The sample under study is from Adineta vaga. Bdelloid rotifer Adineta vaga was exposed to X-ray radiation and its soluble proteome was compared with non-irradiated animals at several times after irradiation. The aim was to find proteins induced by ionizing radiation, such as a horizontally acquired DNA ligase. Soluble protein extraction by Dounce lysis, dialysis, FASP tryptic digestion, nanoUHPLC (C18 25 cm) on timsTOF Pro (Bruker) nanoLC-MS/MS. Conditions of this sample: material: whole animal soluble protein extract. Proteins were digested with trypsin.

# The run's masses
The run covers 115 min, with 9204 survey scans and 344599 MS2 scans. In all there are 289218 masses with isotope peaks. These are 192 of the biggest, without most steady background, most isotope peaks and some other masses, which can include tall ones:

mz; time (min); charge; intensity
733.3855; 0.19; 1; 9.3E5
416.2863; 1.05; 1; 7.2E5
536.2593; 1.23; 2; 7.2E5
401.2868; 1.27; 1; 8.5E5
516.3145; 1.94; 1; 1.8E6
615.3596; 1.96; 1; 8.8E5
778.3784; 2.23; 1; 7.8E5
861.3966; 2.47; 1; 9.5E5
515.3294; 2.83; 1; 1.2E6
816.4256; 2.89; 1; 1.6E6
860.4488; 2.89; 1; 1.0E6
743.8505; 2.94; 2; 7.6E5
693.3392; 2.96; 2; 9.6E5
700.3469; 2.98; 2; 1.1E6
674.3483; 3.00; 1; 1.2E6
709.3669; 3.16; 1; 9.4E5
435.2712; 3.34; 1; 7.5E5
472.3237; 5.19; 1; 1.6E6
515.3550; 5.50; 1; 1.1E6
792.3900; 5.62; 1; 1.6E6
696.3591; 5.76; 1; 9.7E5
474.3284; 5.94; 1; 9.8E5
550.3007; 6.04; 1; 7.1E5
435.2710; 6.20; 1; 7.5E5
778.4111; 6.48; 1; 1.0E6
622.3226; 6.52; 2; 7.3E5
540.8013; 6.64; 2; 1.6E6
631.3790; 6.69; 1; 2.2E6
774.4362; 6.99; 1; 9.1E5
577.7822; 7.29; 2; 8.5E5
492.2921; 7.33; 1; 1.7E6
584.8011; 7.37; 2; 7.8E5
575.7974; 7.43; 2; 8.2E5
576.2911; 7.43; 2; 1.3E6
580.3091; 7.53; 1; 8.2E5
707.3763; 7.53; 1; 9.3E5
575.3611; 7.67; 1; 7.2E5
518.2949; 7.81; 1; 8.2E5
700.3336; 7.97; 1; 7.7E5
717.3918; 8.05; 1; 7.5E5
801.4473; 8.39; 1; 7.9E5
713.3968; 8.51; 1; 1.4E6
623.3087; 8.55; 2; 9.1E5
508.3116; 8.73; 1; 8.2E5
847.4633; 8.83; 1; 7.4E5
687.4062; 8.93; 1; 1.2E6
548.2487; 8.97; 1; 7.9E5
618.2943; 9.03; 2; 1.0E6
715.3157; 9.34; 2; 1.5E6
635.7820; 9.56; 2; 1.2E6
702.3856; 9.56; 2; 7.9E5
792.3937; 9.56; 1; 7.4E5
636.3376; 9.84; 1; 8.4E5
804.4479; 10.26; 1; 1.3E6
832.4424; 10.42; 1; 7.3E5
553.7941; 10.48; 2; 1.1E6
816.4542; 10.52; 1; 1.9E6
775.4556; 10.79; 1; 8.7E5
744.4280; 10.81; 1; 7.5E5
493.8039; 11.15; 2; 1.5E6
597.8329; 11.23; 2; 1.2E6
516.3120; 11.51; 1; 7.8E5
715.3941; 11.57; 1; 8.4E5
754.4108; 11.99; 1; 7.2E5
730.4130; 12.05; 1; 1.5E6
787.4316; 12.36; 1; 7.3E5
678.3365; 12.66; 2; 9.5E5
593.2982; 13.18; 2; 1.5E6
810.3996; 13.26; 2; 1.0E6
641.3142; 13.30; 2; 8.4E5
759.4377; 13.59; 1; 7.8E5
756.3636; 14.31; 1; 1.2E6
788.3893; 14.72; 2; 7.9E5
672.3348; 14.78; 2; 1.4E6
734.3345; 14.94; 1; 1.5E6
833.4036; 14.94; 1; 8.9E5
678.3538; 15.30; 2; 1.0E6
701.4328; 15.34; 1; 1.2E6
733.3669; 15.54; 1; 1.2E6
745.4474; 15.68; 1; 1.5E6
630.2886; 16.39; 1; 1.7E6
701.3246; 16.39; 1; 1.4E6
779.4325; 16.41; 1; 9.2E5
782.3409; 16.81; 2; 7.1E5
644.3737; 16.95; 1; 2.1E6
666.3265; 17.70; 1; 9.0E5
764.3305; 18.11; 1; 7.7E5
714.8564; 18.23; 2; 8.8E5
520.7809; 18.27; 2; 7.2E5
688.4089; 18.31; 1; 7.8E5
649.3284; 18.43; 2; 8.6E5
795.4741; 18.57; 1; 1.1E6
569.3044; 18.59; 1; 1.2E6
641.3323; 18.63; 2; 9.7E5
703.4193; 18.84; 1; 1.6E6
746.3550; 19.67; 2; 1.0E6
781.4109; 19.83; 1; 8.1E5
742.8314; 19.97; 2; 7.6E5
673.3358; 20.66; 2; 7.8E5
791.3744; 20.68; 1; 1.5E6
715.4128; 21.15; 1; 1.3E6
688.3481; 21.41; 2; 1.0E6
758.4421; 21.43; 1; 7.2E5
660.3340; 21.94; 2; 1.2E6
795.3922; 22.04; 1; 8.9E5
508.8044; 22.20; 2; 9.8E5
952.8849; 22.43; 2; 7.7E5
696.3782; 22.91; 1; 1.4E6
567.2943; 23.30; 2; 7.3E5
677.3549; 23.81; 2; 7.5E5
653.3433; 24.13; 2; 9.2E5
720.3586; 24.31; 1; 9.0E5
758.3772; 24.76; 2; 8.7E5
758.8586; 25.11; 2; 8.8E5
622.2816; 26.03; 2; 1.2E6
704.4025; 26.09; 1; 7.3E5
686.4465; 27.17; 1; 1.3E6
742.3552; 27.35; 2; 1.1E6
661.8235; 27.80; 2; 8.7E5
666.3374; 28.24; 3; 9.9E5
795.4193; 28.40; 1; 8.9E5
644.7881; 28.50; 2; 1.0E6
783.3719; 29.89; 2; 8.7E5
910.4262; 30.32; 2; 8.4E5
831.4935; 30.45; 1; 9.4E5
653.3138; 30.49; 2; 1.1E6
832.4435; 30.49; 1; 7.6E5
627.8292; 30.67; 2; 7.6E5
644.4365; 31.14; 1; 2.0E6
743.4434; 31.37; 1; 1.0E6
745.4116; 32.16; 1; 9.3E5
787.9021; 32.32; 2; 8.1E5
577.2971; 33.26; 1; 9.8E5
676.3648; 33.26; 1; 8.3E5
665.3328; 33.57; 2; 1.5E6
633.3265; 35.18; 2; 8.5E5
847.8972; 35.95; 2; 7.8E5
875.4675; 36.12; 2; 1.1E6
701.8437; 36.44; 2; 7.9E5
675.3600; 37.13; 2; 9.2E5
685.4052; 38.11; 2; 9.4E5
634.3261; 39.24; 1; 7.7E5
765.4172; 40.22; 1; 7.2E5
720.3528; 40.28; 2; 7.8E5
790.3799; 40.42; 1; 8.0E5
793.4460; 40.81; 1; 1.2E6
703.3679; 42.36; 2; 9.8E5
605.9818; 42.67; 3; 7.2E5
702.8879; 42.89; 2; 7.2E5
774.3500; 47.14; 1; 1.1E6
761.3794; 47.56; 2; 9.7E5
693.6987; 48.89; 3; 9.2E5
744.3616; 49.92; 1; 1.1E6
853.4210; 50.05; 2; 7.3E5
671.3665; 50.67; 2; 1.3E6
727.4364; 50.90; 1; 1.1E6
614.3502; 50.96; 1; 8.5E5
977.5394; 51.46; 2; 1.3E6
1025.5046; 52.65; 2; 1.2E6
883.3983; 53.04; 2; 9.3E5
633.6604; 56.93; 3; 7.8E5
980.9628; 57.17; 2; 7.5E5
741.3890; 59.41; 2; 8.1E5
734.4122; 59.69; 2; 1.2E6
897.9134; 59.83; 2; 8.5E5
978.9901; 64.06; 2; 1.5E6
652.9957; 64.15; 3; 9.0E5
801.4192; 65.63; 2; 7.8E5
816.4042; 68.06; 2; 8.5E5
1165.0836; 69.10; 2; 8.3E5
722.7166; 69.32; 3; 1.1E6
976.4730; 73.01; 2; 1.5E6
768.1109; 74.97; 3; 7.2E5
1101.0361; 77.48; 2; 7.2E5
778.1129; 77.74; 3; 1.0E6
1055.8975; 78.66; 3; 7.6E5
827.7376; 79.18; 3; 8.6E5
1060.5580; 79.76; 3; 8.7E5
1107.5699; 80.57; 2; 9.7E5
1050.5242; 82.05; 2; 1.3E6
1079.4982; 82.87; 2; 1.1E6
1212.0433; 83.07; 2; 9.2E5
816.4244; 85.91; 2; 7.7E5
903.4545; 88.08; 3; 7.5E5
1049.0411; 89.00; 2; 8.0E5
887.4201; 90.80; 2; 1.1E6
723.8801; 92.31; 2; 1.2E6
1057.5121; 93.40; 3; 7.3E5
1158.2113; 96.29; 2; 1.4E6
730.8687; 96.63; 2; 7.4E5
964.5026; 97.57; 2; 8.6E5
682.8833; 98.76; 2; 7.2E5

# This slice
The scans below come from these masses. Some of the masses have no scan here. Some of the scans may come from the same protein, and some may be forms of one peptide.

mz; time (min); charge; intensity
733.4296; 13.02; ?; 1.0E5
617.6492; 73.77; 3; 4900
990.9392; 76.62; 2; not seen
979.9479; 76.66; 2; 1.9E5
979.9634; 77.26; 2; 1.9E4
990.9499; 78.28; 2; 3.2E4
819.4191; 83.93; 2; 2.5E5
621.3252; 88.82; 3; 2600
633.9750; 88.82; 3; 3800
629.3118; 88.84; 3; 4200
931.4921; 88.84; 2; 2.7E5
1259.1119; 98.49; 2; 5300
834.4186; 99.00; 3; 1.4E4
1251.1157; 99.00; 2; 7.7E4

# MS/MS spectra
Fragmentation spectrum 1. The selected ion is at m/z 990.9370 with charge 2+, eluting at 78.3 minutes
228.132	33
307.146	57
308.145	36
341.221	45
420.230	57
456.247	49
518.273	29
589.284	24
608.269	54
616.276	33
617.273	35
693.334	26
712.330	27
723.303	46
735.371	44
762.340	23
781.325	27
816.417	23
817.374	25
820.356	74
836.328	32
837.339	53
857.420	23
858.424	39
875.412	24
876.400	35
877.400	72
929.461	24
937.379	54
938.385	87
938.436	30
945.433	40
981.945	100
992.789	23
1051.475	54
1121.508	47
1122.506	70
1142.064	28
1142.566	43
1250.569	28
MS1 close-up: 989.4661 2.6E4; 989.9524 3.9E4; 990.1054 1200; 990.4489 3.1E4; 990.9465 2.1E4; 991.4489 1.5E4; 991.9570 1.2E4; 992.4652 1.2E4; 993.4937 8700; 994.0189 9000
Sequence: GGGAFGVFEATDDLSDIC(+57.02)K and a sodium ion in place of a proton (+21.982 Da), position not fixed by the fragments
Confidence in the match: 20%
Alternative assignments: GGGAFGVFEATDDISDIC(+57.02)K, carrying a sodium ion in place of a proton (+21.982 Da) at an undetermined site (confidence 20%); another sequence or form (confidence 60%)
Source protein: Catalase (EDS130_LOCUS14906, A0A814GUE2, Adineta ricciae), if the peptide is right
Fragment ions, taking the likeliest candidate: 981.95 parent-18^2, 307.15 y2, 420.23 y3, 735.37 y6, 693.33 b8, 875.41 b10-18

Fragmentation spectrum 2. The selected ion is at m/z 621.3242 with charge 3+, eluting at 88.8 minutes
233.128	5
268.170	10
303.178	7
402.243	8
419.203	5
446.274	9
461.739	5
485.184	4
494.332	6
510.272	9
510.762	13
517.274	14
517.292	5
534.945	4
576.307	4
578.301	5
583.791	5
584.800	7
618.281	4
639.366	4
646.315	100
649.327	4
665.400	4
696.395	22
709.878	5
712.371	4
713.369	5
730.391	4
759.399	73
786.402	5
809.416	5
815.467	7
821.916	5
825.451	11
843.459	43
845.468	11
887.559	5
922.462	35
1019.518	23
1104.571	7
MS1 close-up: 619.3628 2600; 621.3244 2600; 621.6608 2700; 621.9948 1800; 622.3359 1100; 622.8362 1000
Sequence: GPILLSDFPYIEDVQR
Confidence in the match: 45%
Alternative assignments: GPLLLSDFPYIEDVQR (confidence 45%)
Source protein: Catalase (EDS130_LOCUS14906, A0A814GUE2, Adineta ricciae)
Fragment ions, taking the likeliest candidate: 646.32 y5, 759.40 y6, 843.46 b8, 922.46 y7, 1019.52 y8, 696.40 b7, 517.27 y4, 825.45 b8-18, 268.17 b3, 402.24 y3, 303.18 y2, 815.47 a8, 494.33 b5, 461.74 y7^2, 583.79 y9^2, 639.37 int PILLSD

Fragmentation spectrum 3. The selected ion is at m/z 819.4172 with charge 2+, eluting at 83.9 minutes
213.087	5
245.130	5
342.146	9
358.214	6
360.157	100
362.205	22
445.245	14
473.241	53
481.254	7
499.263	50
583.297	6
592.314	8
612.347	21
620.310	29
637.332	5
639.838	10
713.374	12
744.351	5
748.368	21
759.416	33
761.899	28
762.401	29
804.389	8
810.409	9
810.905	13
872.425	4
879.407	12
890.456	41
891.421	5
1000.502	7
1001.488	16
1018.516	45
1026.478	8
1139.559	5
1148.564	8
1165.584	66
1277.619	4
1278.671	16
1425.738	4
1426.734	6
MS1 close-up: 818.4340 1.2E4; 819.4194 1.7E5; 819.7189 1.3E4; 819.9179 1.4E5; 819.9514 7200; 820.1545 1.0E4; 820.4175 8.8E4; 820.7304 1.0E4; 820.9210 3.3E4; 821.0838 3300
Sequence: DPFLFQMFIHSQK
Confidence in the match: 99%
Alternative assignments: none close
Source protein: Catalase (EDS130_LOCUS14906, A0A814GUE2, Adineta ricciae)
Fragment ions: 360.16 b3, 1165.58 y9, 473.24 b4, 499.26 y4, 1018.52 y8, 890.46 y7, 759.42 y6, 762.40 y12^2 isotope, 620.31 b5, 761.90 y12^2, 362.21 y3, 612.35 y5, 748.37 b6, 1278.67 y10, 1001.49 y8-17, 445.25 a4, 810.91 parent-17^2, 713.37 y11^2, 879.41 b7, 639.84 y10^2, 342.15 b3-18, 810.41 parent-18^2, 592.31 a5, 1026.48 b8, 1148.56 y9-17, 481.25 y4-18, 1000.50 y8-18, 358.21 int PFL, 583.30 y9^2, 1426.73 y11 isotope, 213.09 b2, 245.13 int PF, 1139.56 b9, 1425.74 y11

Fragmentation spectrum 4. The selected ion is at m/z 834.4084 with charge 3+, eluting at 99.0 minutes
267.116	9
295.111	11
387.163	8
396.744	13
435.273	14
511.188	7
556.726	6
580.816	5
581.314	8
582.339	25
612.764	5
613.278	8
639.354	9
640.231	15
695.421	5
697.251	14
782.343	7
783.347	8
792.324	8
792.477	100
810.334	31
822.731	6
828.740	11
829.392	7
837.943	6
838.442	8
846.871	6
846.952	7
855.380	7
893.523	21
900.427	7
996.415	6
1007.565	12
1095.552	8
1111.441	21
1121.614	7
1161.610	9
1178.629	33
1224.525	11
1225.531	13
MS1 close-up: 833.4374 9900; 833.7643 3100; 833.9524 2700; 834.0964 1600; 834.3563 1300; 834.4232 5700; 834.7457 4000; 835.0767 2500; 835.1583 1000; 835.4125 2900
Sequence: MYTDEGIWDLVGNNTPIFFLR
Confidence in the match: 99%
Alternative assignments: none close
Source protein: Catalase (EDS130_LOCUS14906, A0A814GUE2, Adineta ricciae)
Fragment ions: 792.48 y6, 1178.63 y10, 810.33 b7, 582.34 y4, 1111.44 b9, 893.52 y7, 640.23 b5, 435.27 y3, 697.25 b6, 1225.53 b10 isotope, 396.74 y6^2, 1007.57 y8, 295.11 b2, 828.74 parent-17^3, 1224.53 b10, 639.35 y11^2, 1161.61 y10-17, 267.12 a2, 387.16 int GNNT, 838.44 y14-17^2 isotope, 581.31 y10-17^2, 792.32 b7-18, 1095.55 y19-17^2, 782.34 a7, 511.19 b4, 1121.61 y9, 837.94 y14-17^2, 996.42 b8, 695.42 y5, 580.82 y10-18^2

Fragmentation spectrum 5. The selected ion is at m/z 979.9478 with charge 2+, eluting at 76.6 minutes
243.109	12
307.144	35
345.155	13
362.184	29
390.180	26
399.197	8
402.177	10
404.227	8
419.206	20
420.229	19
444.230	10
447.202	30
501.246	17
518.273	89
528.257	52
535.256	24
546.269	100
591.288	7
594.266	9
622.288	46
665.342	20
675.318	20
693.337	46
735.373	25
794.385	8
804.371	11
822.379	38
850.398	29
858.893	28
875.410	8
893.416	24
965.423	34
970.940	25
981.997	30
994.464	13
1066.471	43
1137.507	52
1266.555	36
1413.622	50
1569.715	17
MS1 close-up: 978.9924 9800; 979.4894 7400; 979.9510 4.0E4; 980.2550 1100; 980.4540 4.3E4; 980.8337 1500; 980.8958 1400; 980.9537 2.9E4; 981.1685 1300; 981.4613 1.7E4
Sequence: GGGAFGVFEATDDLSDIC(+57.02)K
Confidence in the match: 50%
Alternative assignments: GGGAFGVFEATDDISDIC(+57.02)K (confidence 50%)
Source protein: Catalase (EDS130_LOCUS14906, A0A814GUE2, Adineta ricciae)
Fragment ions, taking the likeliest candidate: 546.27 b7, 518.27 a7, 1137.51 y10, 528.26 b7-18, 1413.62 y12, 622.29 y5, 693.34 b8, 1066.47 y9, 822.38 b9, 1266.56 y11, 307.14 y2, 965.42 y8, 447.20 b6, 362.18 a5, 850.40 y7, 858.89 y15^2, 390.18 b5, 735.37 y6, 970.94 parent-18^2, 535.26 y4, 893.42 b10, 675.32 b8-18, 665.34 a8, 419.21 a6, 420.23 y3, 1569.72 y14, 994.46 b11, 243.11 b4, 804.37 b9-18, 875.41 b10-18, 794.39 a9

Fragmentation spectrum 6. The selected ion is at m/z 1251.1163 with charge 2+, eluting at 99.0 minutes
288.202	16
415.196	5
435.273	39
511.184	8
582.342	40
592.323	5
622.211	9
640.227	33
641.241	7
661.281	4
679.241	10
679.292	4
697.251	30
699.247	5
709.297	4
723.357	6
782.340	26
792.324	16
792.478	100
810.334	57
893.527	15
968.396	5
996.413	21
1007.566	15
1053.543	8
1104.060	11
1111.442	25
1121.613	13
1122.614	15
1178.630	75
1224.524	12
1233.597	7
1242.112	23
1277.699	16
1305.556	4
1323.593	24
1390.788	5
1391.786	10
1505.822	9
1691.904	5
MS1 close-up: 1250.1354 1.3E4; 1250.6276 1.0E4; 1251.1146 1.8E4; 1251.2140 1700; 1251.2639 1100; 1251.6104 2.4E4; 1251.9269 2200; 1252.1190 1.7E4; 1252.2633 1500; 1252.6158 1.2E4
Same neutral mass as scan 4, in a different charge state and at about the same time. The peaks in common include that scan's b10, y3, y4, y6, y7, y8, y9 and y10.
Sequence: MYTDEGIWDLVGNNTPIFFLR
Confidence in the match: 99%
Alternative assignments: none close
Source protein: Catalase (EDS130_LOCUS14906, A0A814GUE2, Adineta ricciae)
Fragment ions: 792.48 y6, 1178.63 y10, 810.33 b7, 582.34 y4, 435.27 y3, 640.23 b5, 697.25 b6, 782.34 a7, 1111.44 b9, 1323.59 b11, 1242.11 parent-18^2, 996.41 b8, 1277.70 y11, 288.20 y2, 792.32 b7-18, 1007.57 y8, 1122.61 y9 isotope, 893.53 y7, 1121.61 y9, 1224.52 b10, 1104.06 y19^2, 679.24 b6-18, 622.21 b5-18, 1505.82 y13, 1053.54 y18^2, 511.18 b4, 415.20 int IWD, 1691.90 y14, 1390.79 y12

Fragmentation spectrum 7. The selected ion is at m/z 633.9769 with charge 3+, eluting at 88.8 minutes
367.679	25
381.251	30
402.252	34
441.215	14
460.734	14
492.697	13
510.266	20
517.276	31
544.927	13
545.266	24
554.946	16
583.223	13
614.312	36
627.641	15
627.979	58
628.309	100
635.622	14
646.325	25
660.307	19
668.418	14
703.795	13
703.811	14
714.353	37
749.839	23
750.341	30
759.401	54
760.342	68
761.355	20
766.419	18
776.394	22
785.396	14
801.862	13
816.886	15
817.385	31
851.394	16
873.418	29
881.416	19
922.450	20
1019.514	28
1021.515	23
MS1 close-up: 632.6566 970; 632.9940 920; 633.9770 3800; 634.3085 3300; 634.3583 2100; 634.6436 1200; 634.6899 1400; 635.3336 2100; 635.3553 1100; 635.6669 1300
Sequence: GPILLSDFPYIEDVQR with a calcium ion in place of two protons (+37.947 Da); the site is not settled
Confidence in the match: 45%
Alternative assignments: GPLLLSDFPYIEDVQR with a calcium ion in place of two protons (+37.947 Da) (unlocalised) (confidence 45%)
Source protein: Catalase (EDS130_LOCUS14906, A0A814GUE2, Adineta ricciae)
Fragment ions, taking the likeliest candidate: 628.31 parent-17^3, 760.34 y12^2, 627.98 parent-18^3, 759.40 y6, 402.25 y3, 517.28 y4, 381.25 b4, 873.42 y14^2, 1019.51 y8, 646.33 y5, 545.27 y13^3 isotope, 510.27 y8^2, 922.45 y7, 881.42 b8, 816.89 y13^2, 703.80 y11^2, 544.93 y13^3

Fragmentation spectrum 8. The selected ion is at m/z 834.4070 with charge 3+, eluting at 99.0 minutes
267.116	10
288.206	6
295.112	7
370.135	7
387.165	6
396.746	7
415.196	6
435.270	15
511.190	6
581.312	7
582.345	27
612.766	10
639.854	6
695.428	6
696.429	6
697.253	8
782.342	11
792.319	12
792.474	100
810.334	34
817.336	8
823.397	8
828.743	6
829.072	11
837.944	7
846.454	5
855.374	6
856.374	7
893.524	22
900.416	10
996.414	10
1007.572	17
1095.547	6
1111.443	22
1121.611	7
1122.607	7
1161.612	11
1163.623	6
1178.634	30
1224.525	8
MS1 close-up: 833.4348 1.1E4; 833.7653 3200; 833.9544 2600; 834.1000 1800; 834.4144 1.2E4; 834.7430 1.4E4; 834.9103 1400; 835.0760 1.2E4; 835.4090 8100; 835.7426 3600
The same precursor as scan 4 and at about the same time. The peaks in common include scan 4's y4, y5, y6, y6^2, y7, y8, y9 and y10.
Sequence: MYTDEGIWDLVGNNTPIFFLR
Confidence in the match: 99%
Alternative assignments: none close
Source protein: Catalase (EDS130_LOCUS14906, A0A814GUE2, Adineta ricciae)
Fragment ions: 792.47 y6, 810.33 b7, 1178.63 y10, 582.35 y4, 1111.44 b9, 893.52 y7, 1007.57 y8, 435.27 y3, 792.32 b7-18, 782.34 a7, 1161.61 y10-17, 829.07 parent-17^3 isotope, 996.41 b8, 267.12 a2, 1224.53 b10, 697.25 b6, 295.11 b2, 1122.61 y9 isotope, 396.75 y6^2, 1121.61 y9, 581.31 y10-17^2, 837.94 y14-17^2, 288.21 y2, 1095.55 y19-17^2, 415.20 int IWD, 387.17 int GNNT, 511.19 b4, 828.74 parent-17^3, 695.43 y5, 846.45 y14^2

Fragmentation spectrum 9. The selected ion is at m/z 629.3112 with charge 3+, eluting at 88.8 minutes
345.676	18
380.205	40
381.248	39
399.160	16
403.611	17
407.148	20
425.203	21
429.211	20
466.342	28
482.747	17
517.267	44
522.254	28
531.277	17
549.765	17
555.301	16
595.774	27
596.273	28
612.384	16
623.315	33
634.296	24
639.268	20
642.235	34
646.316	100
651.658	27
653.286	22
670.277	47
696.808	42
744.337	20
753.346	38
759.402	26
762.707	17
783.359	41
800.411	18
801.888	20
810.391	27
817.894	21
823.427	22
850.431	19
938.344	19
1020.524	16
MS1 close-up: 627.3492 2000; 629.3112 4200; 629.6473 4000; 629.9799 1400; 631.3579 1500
Sequence: GPILLSDFPYIEDVQR with an aluminium ion in place of three protons (+23.958 Da); the site is not settled
Confidence in the match: 20%
Alternative assignments: GPLLLSDFPYIEDVQR with an aluminium ion in place of three protons (+23.958 Da); the site is not settled (confidence 20%); another sequence or form (confidence 60%)
Source protein: Catalase (EDS130_LOCUS14906, A0A814GUE2, Adineta ricciae), if the peptide is right
Fragment ions, taking the likeliest candidate: 646.32 y5, 517.27 y4, 696.81 y11^2, 380.21 y6^2, 381.25 b4, 753.35 y12^2, 623.32 parent-18^3, 759.40 y6, 653.29 y10^2, 744.34 y12-18^2

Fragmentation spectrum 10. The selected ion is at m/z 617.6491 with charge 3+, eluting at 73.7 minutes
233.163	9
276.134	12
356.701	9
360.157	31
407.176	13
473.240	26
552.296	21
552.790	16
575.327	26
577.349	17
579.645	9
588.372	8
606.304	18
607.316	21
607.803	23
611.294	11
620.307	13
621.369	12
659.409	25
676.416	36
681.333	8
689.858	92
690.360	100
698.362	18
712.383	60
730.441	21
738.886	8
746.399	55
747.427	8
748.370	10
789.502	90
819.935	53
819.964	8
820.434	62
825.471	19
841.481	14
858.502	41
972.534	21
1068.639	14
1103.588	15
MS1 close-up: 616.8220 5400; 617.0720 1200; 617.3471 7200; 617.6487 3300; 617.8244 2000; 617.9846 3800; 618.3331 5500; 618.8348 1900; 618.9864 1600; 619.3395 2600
Against scan 3, the neutral mass is about 213.11 Da heavier. Shared peaks include scan 3's b3, b4, b5 and b6. Shifted by that mass, divided by the ion's charge: that scan's y4 to 712.38 (y5 here), y5 to 825.47 (y6 here), y6 to 972.53 (y7 here), y9^2 to 689.86 (y10^2 here), y10^2 to 746.40 (y11^2 here).
Sequence: DPFLFQMFIHSQK(+57.02)R
Confidence in the match: 70%
Alternative assignments: another sequence or form (confidence 30%)
Source protein: Catalase (EDS130_LOCUS14906, A0A814GUE2, Adineta ricciae), if the peptide is right
Fragment ions: 690.36 y10^2 isotope, 689.86 y10^2, 820.43 y12^2 isotope, 712.38 y5, 746.40 y11^2, 819.94 y12^2, 360.16 b3, 473.24 b4, 575.33 y4, 607.80 y9-17^2, 552.30 y8^2, 607.32 y9-18^2, 972.53 y7, 825.47 y6, 1103.59 y8, 407.18 int FQM, 620.31 b5, 276.13 int FQ, 748.37 b6, 356.70 y5^2

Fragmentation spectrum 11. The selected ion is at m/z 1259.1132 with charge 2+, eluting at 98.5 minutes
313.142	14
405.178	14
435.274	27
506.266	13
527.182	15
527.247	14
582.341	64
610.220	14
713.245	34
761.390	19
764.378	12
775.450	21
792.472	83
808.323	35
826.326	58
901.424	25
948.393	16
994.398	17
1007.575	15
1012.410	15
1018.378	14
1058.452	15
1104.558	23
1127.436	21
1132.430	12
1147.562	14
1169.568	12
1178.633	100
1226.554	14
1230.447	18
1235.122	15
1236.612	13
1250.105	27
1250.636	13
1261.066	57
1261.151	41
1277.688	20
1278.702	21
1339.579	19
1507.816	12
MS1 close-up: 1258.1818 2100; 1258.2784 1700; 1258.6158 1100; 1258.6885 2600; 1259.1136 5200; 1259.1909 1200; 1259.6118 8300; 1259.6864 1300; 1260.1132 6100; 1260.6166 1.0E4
Compared with scan 6, the neutral mass is about 15.99 Da heavier. Shared peaks include scan 6's y3, y4, y6, y8, y10 and y11. Shifted by that mass: that scan's b4 to 527.18, b6 to 713.25, b7 to 826.33, b8 to 1012.41, b9 to 1127.44.
Sequence: M(+15.99)YTDEGIWDLVGNNTPIFFLR
Confidence in the match: 99%
Alternative assignments: none close
Source protein: Catalase (EDS130_LOCUS14906, A0A814GUE2, Adineta ricciae)
Fragment ions: 1178.63 y10, 792.47 y6, 582.34 y4, 826.33 b7, 808.32 b7-18, 713.25 b6, 435.27 y3, 1250.11 parent-18^2, 1278.70 y11 isotope, 775.45 y6-17, 1127.44 b9, 1277.69 y11, 1339.58 b11, 994.40 b8-18, 527.18 b4, 1007.58 y8, 1012.41 b8

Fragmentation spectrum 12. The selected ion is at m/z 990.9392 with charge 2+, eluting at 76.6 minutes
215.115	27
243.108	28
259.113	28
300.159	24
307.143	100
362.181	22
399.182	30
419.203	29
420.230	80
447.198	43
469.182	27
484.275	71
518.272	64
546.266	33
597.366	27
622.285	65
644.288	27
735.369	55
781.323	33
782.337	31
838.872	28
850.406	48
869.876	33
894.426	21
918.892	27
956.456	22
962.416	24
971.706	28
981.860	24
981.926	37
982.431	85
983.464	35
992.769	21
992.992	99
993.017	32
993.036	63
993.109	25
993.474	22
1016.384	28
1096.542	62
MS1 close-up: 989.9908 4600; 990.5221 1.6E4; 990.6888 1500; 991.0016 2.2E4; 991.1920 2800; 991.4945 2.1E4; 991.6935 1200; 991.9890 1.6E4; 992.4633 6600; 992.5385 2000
Sequence: GGGAFGVFEATDDLSDIC(+57.02)K, carrying a sodium ion in place of a proton (+21.982 Da) at an undetermined site
Confidence in the match: 45%
Alternative assignments: GGGAFGVFEATDDISDIC(+57.02)K, carrying a sodium ion in place of a proton (+21.982 Da) at an undetermined site (confidence 45%)
Source protein: Catalase (EDS130_LOCUS14906, A0A814GUE2, Adineta ricciae)
Fragment ions, taking the likeliest candidate: 307.14 y2, 982.43 parent-18^2 isotope, 420.23 y3, 622.29 y5, 518.27 a7, 735.37 y6, 447.20 b6, 981.93 parent-18^2, 546.27 b7, 869.88 y15^2, 419.20 a6, 243.11 b4, 215.12 a4, 962.42 y18^2

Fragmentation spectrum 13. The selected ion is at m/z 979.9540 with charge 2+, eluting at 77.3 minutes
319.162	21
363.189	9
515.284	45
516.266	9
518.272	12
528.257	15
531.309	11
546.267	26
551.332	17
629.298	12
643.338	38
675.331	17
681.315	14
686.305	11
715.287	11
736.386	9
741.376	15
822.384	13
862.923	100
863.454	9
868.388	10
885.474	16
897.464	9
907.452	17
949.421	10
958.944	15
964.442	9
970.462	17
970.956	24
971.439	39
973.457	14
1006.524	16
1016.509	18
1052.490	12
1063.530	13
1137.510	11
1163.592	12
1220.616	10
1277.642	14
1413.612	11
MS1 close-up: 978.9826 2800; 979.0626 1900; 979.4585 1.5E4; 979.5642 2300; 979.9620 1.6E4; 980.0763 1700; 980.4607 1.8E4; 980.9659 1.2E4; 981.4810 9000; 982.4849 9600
Sequence: GGGAFGVFEATDDLSDIC(+57.02)K
Confidence in the match: 30%
Alternative assignments: GGGAFGVFEATDDISDIC(+57.02)K (confidence 30%); another sequence or form (confidence 40%)
Source protein: Catalase (EDS130_LOCUS14906, A0A814GUE2, Adineta ricciae), if the peptide is right
Fragment ions, taking the likeliest candidate: 971.44 parent-17^2, 546.27 b7, 970.96 parent-18^2, 675.33 b8-18, 528.26 b7-18, 822.38 b9, 518.27 a7, 1137.51 y10, 1413.61 y12

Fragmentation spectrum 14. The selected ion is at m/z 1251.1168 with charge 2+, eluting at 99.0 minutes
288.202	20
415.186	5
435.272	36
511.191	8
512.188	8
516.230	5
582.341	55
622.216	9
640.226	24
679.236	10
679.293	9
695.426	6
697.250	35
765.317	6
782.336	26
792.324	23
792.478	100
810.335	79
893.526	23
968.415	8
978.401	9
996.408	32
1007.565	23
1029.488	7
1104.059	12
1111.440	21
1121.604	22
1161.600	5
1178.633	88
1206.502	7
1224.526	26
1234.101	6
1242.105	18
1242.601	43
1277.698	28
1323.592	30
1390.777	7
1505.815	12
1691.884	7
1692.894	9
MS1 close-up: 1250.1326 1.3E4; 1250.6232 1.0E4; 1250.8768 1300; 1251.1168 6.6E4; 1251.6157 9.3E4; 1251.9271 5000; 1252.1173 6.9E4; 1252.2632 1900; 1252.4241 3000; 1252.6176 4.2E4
Same precursor as scan 6 and at about the same time. Shared peaks include scan 6's y8, y9, y10, y11, y12, y13, y14 and y19^2.
Sequence: MYTDEGIWDLVGNNTPIFFLR
Confidence in the match: 99%
Alternative assignments: none close
Source protein: Catalase (EDS130_LOCUS14906, A0A814GUE2, Adineta ricciae)
Fragment ions: 792.48 y6, 1178.63 y10, 810.34 b7, 582.34 y4, 1242.60 parent-17^2, 435.27 y3, 697.25 b6, 996.41 b8, 1323.59 b11, 1277.70 y11, 782.34 a7, 1224.53 b10, 640.23 b5, 1007.57 y8, 792.32 b7-18, 893.53 y7, 1121.60 y9, 1111.44 b9, 288.20 y2, 1242.11 parent-18^2, 1104.06 y19^2, 1505.82 y13, 679.24 b6-18, 1692.89 y14 isotope, 978.40 b8-18, 622.22 b5-18, 511.19 b4, 968.42 a8, 1390.78 y12, 1691.88 y14, 1206.50 b10-18, 695.43 y5, 1161.60 y10-17

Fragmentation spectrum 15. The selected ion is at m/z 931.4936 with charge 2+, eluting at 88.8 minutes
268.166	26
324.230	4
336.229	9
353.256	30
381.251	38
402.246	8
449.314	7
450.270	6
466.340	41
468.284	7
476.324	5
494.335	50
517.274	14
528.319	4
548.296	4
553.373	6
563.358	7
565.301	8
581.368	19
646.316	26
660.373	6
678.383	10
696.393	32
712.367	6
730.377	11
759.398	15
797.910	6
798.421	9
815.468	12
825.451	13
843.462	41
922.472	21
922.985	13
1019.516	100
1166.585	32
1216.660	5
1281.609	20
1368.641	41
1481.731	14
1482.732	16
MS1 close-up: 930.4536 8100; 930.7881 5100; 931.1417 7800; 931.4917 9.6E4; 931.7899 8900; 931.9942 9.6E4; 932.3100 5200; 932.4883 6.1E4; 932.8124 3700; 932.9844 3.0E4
Sequence: GPILLSDFPYIEDVQR
Confidence in the match: 50%
Alternative assignments: GPLLLSDFPYIEDVQR (confidence 50%)
Source protein: Catalase (EDS130_LOCUS14906, A0A814GUE2, Adineta ricciae)
Fragment ions, taking the likeliest candidate: 1019.52 y8, 494.34 b5, 1368.64 y11, 843.46 b8, 466.34 a5, 381.25 b4, 696.39 b7, 1166.59 y9, 353.26 a4, 646.32 y5, 268.17 b3, 922.47 y7, 1281.61 y10, 581.37 b6, 1482.73 y12 isotope, 759.40 y6, 1481.73 y12, 517.27 y4, 825.45 b8-18, 922.99 parent-17^2, 815.47 a8, 678.38 b7-18, 402.25 y3, 563.36 b6-18, 797.91 y13^2, 553.37 a6, 1216.66 b11, 476.32 b5-18, 324.23 int PIL

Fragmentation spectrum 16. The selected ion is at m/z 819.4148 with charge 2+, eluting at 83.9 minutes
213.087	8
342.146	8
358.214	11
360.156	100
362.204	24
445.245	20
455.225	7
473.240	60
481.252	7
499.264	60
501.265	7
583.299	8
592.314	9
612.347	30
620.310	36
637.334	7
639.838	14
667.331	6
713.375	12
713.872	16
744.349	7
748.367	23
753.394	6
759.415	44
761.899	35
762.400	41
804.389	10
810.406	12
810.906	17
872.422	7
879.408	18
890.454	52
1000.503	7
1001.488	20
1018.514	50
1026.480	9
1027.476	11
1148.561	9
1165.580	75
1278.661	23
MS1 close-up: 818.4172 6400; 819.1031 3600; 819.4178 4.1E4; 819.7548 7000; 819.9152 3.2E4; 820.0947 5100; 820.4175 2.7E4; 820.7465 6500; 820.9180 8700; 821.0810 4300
The same precursor as scan 3 and at about the same time. Recurring here: that scan's y7, y8, y9, y9^2, y10, y10^2, y11^2 and y12^2.
Sequence: DPFLFQMFIHSQK
Confidence in the match: 99%
Alternative assignments: none close
Source protein: Catalase (EDS130_LOCUS14906, A0A814GUE2, Adineta ricciae)
Fragment ions: 360.16 b3, 1165.58 y9, 499.26 y4, 473.24 b4, 890.45 y7, 1018.51 y8, 759.42 y6, 762.40 y12^2 isotope, 620.31 b5, 761.90 y12^2, 612.35 y5, 362.20 y3, 748.37 b6, 1278.66 y10, 445.25 a4, 1001.49 y8-17, 879.41 b7, 810.91 parent-17^2, 713.87 y11^2 isotope, 639.84 y10^2, 810.41 parent-18^2, 713.38 y11^2, 1027.48 b8 isotope, 358.21 int PFL, 1026.48 b8, 592.31 a5, 1148.56 y9-17, 342.15 b3-18, 583.30 y9^2, 213.09 b2, 1000.50 y8-18, 481.25 y4-18, 455.23 b4-18

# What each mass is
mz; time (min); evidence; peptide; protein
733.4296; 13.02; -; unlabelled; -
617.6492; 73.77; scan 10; DPFLFQMFIHSQK(+57.02)R (uncertain); Catalase (A0A814GUE2), if the peptide is right
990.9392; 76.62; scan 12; GGGAFGVFEATDDLSDIC(+57.02)K with a sodium ion in place of a proton (+21.982 Da); the site is not settled (I or L uncertain); Catalase (A0A814GUE2)
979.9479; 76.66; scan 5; GGGAFGVFEATDDLSDIC(+57.02)K (I or L uncertain); Catalase (A0A814GUE2)
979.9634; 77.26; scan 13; GGGAFGVFEATDDLSDIC(+57.02)K (only a guess); Catalase (A0A814GUE2), if the peptide is right
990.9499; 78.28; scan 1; GGGAFGVFEATDDLSDIC(+57.02)K with a sodium ion in place of a proton (+21.982 Da) (unlocalised) (only a guess); Catalase (A0A814GUE2), if the peptide is right
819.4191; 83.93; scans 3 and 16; DPFLFQMFIHSQK; Catalase (A0A814GUE2)
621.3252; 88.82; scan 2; GPILLSDFPYIEDVQR (I or L uncertain); Catalase (A0A814GUE2)
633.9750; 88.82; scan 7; GPILLSDFPYIEDVQR and a calcium ion in place of two protons (+37.947 Da), position not fixed by the fragments (I or L uncertain); Catalase (A0A814GUE2)
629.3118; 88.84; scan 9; GPILLSDFPYIEDVQR with an aluminium ion in place of three protons (+23.958 Da) (unlocalised) (only a guess); Catalase (A0A814GUE2), if the peptide is right
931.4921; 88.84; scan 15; GPILLSDFPYIEDVQR (I or L uncertain); Catalase (A0A814GUE2)
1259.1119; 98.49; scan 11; M(+15.99)YTDEGIWDLVGNNTPIFFLR; Catalase (A0A814GUE2)
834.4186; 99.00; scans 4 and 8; MYTDEGIWDLVGNNTPIFFLR; Catalase (A0A814GUE2)
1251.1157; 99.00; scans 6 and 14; MYTDEGIWDLVGNNTPIFFLR; Catalase (A0A814GUE2)

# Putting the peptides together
- Scans 2, 3, 4, 5, 6, 7, 8, 11, 12, 14, 15 and 16: 4 peptides of Catalase (EDS130_LOCUS14906, A0A814GUE2, Adineta ricciae). These scans cover residues 64-79, 94-112 and 151-184 of its 536 residues. Scans 1, 9, 10 and 13 may belong here too.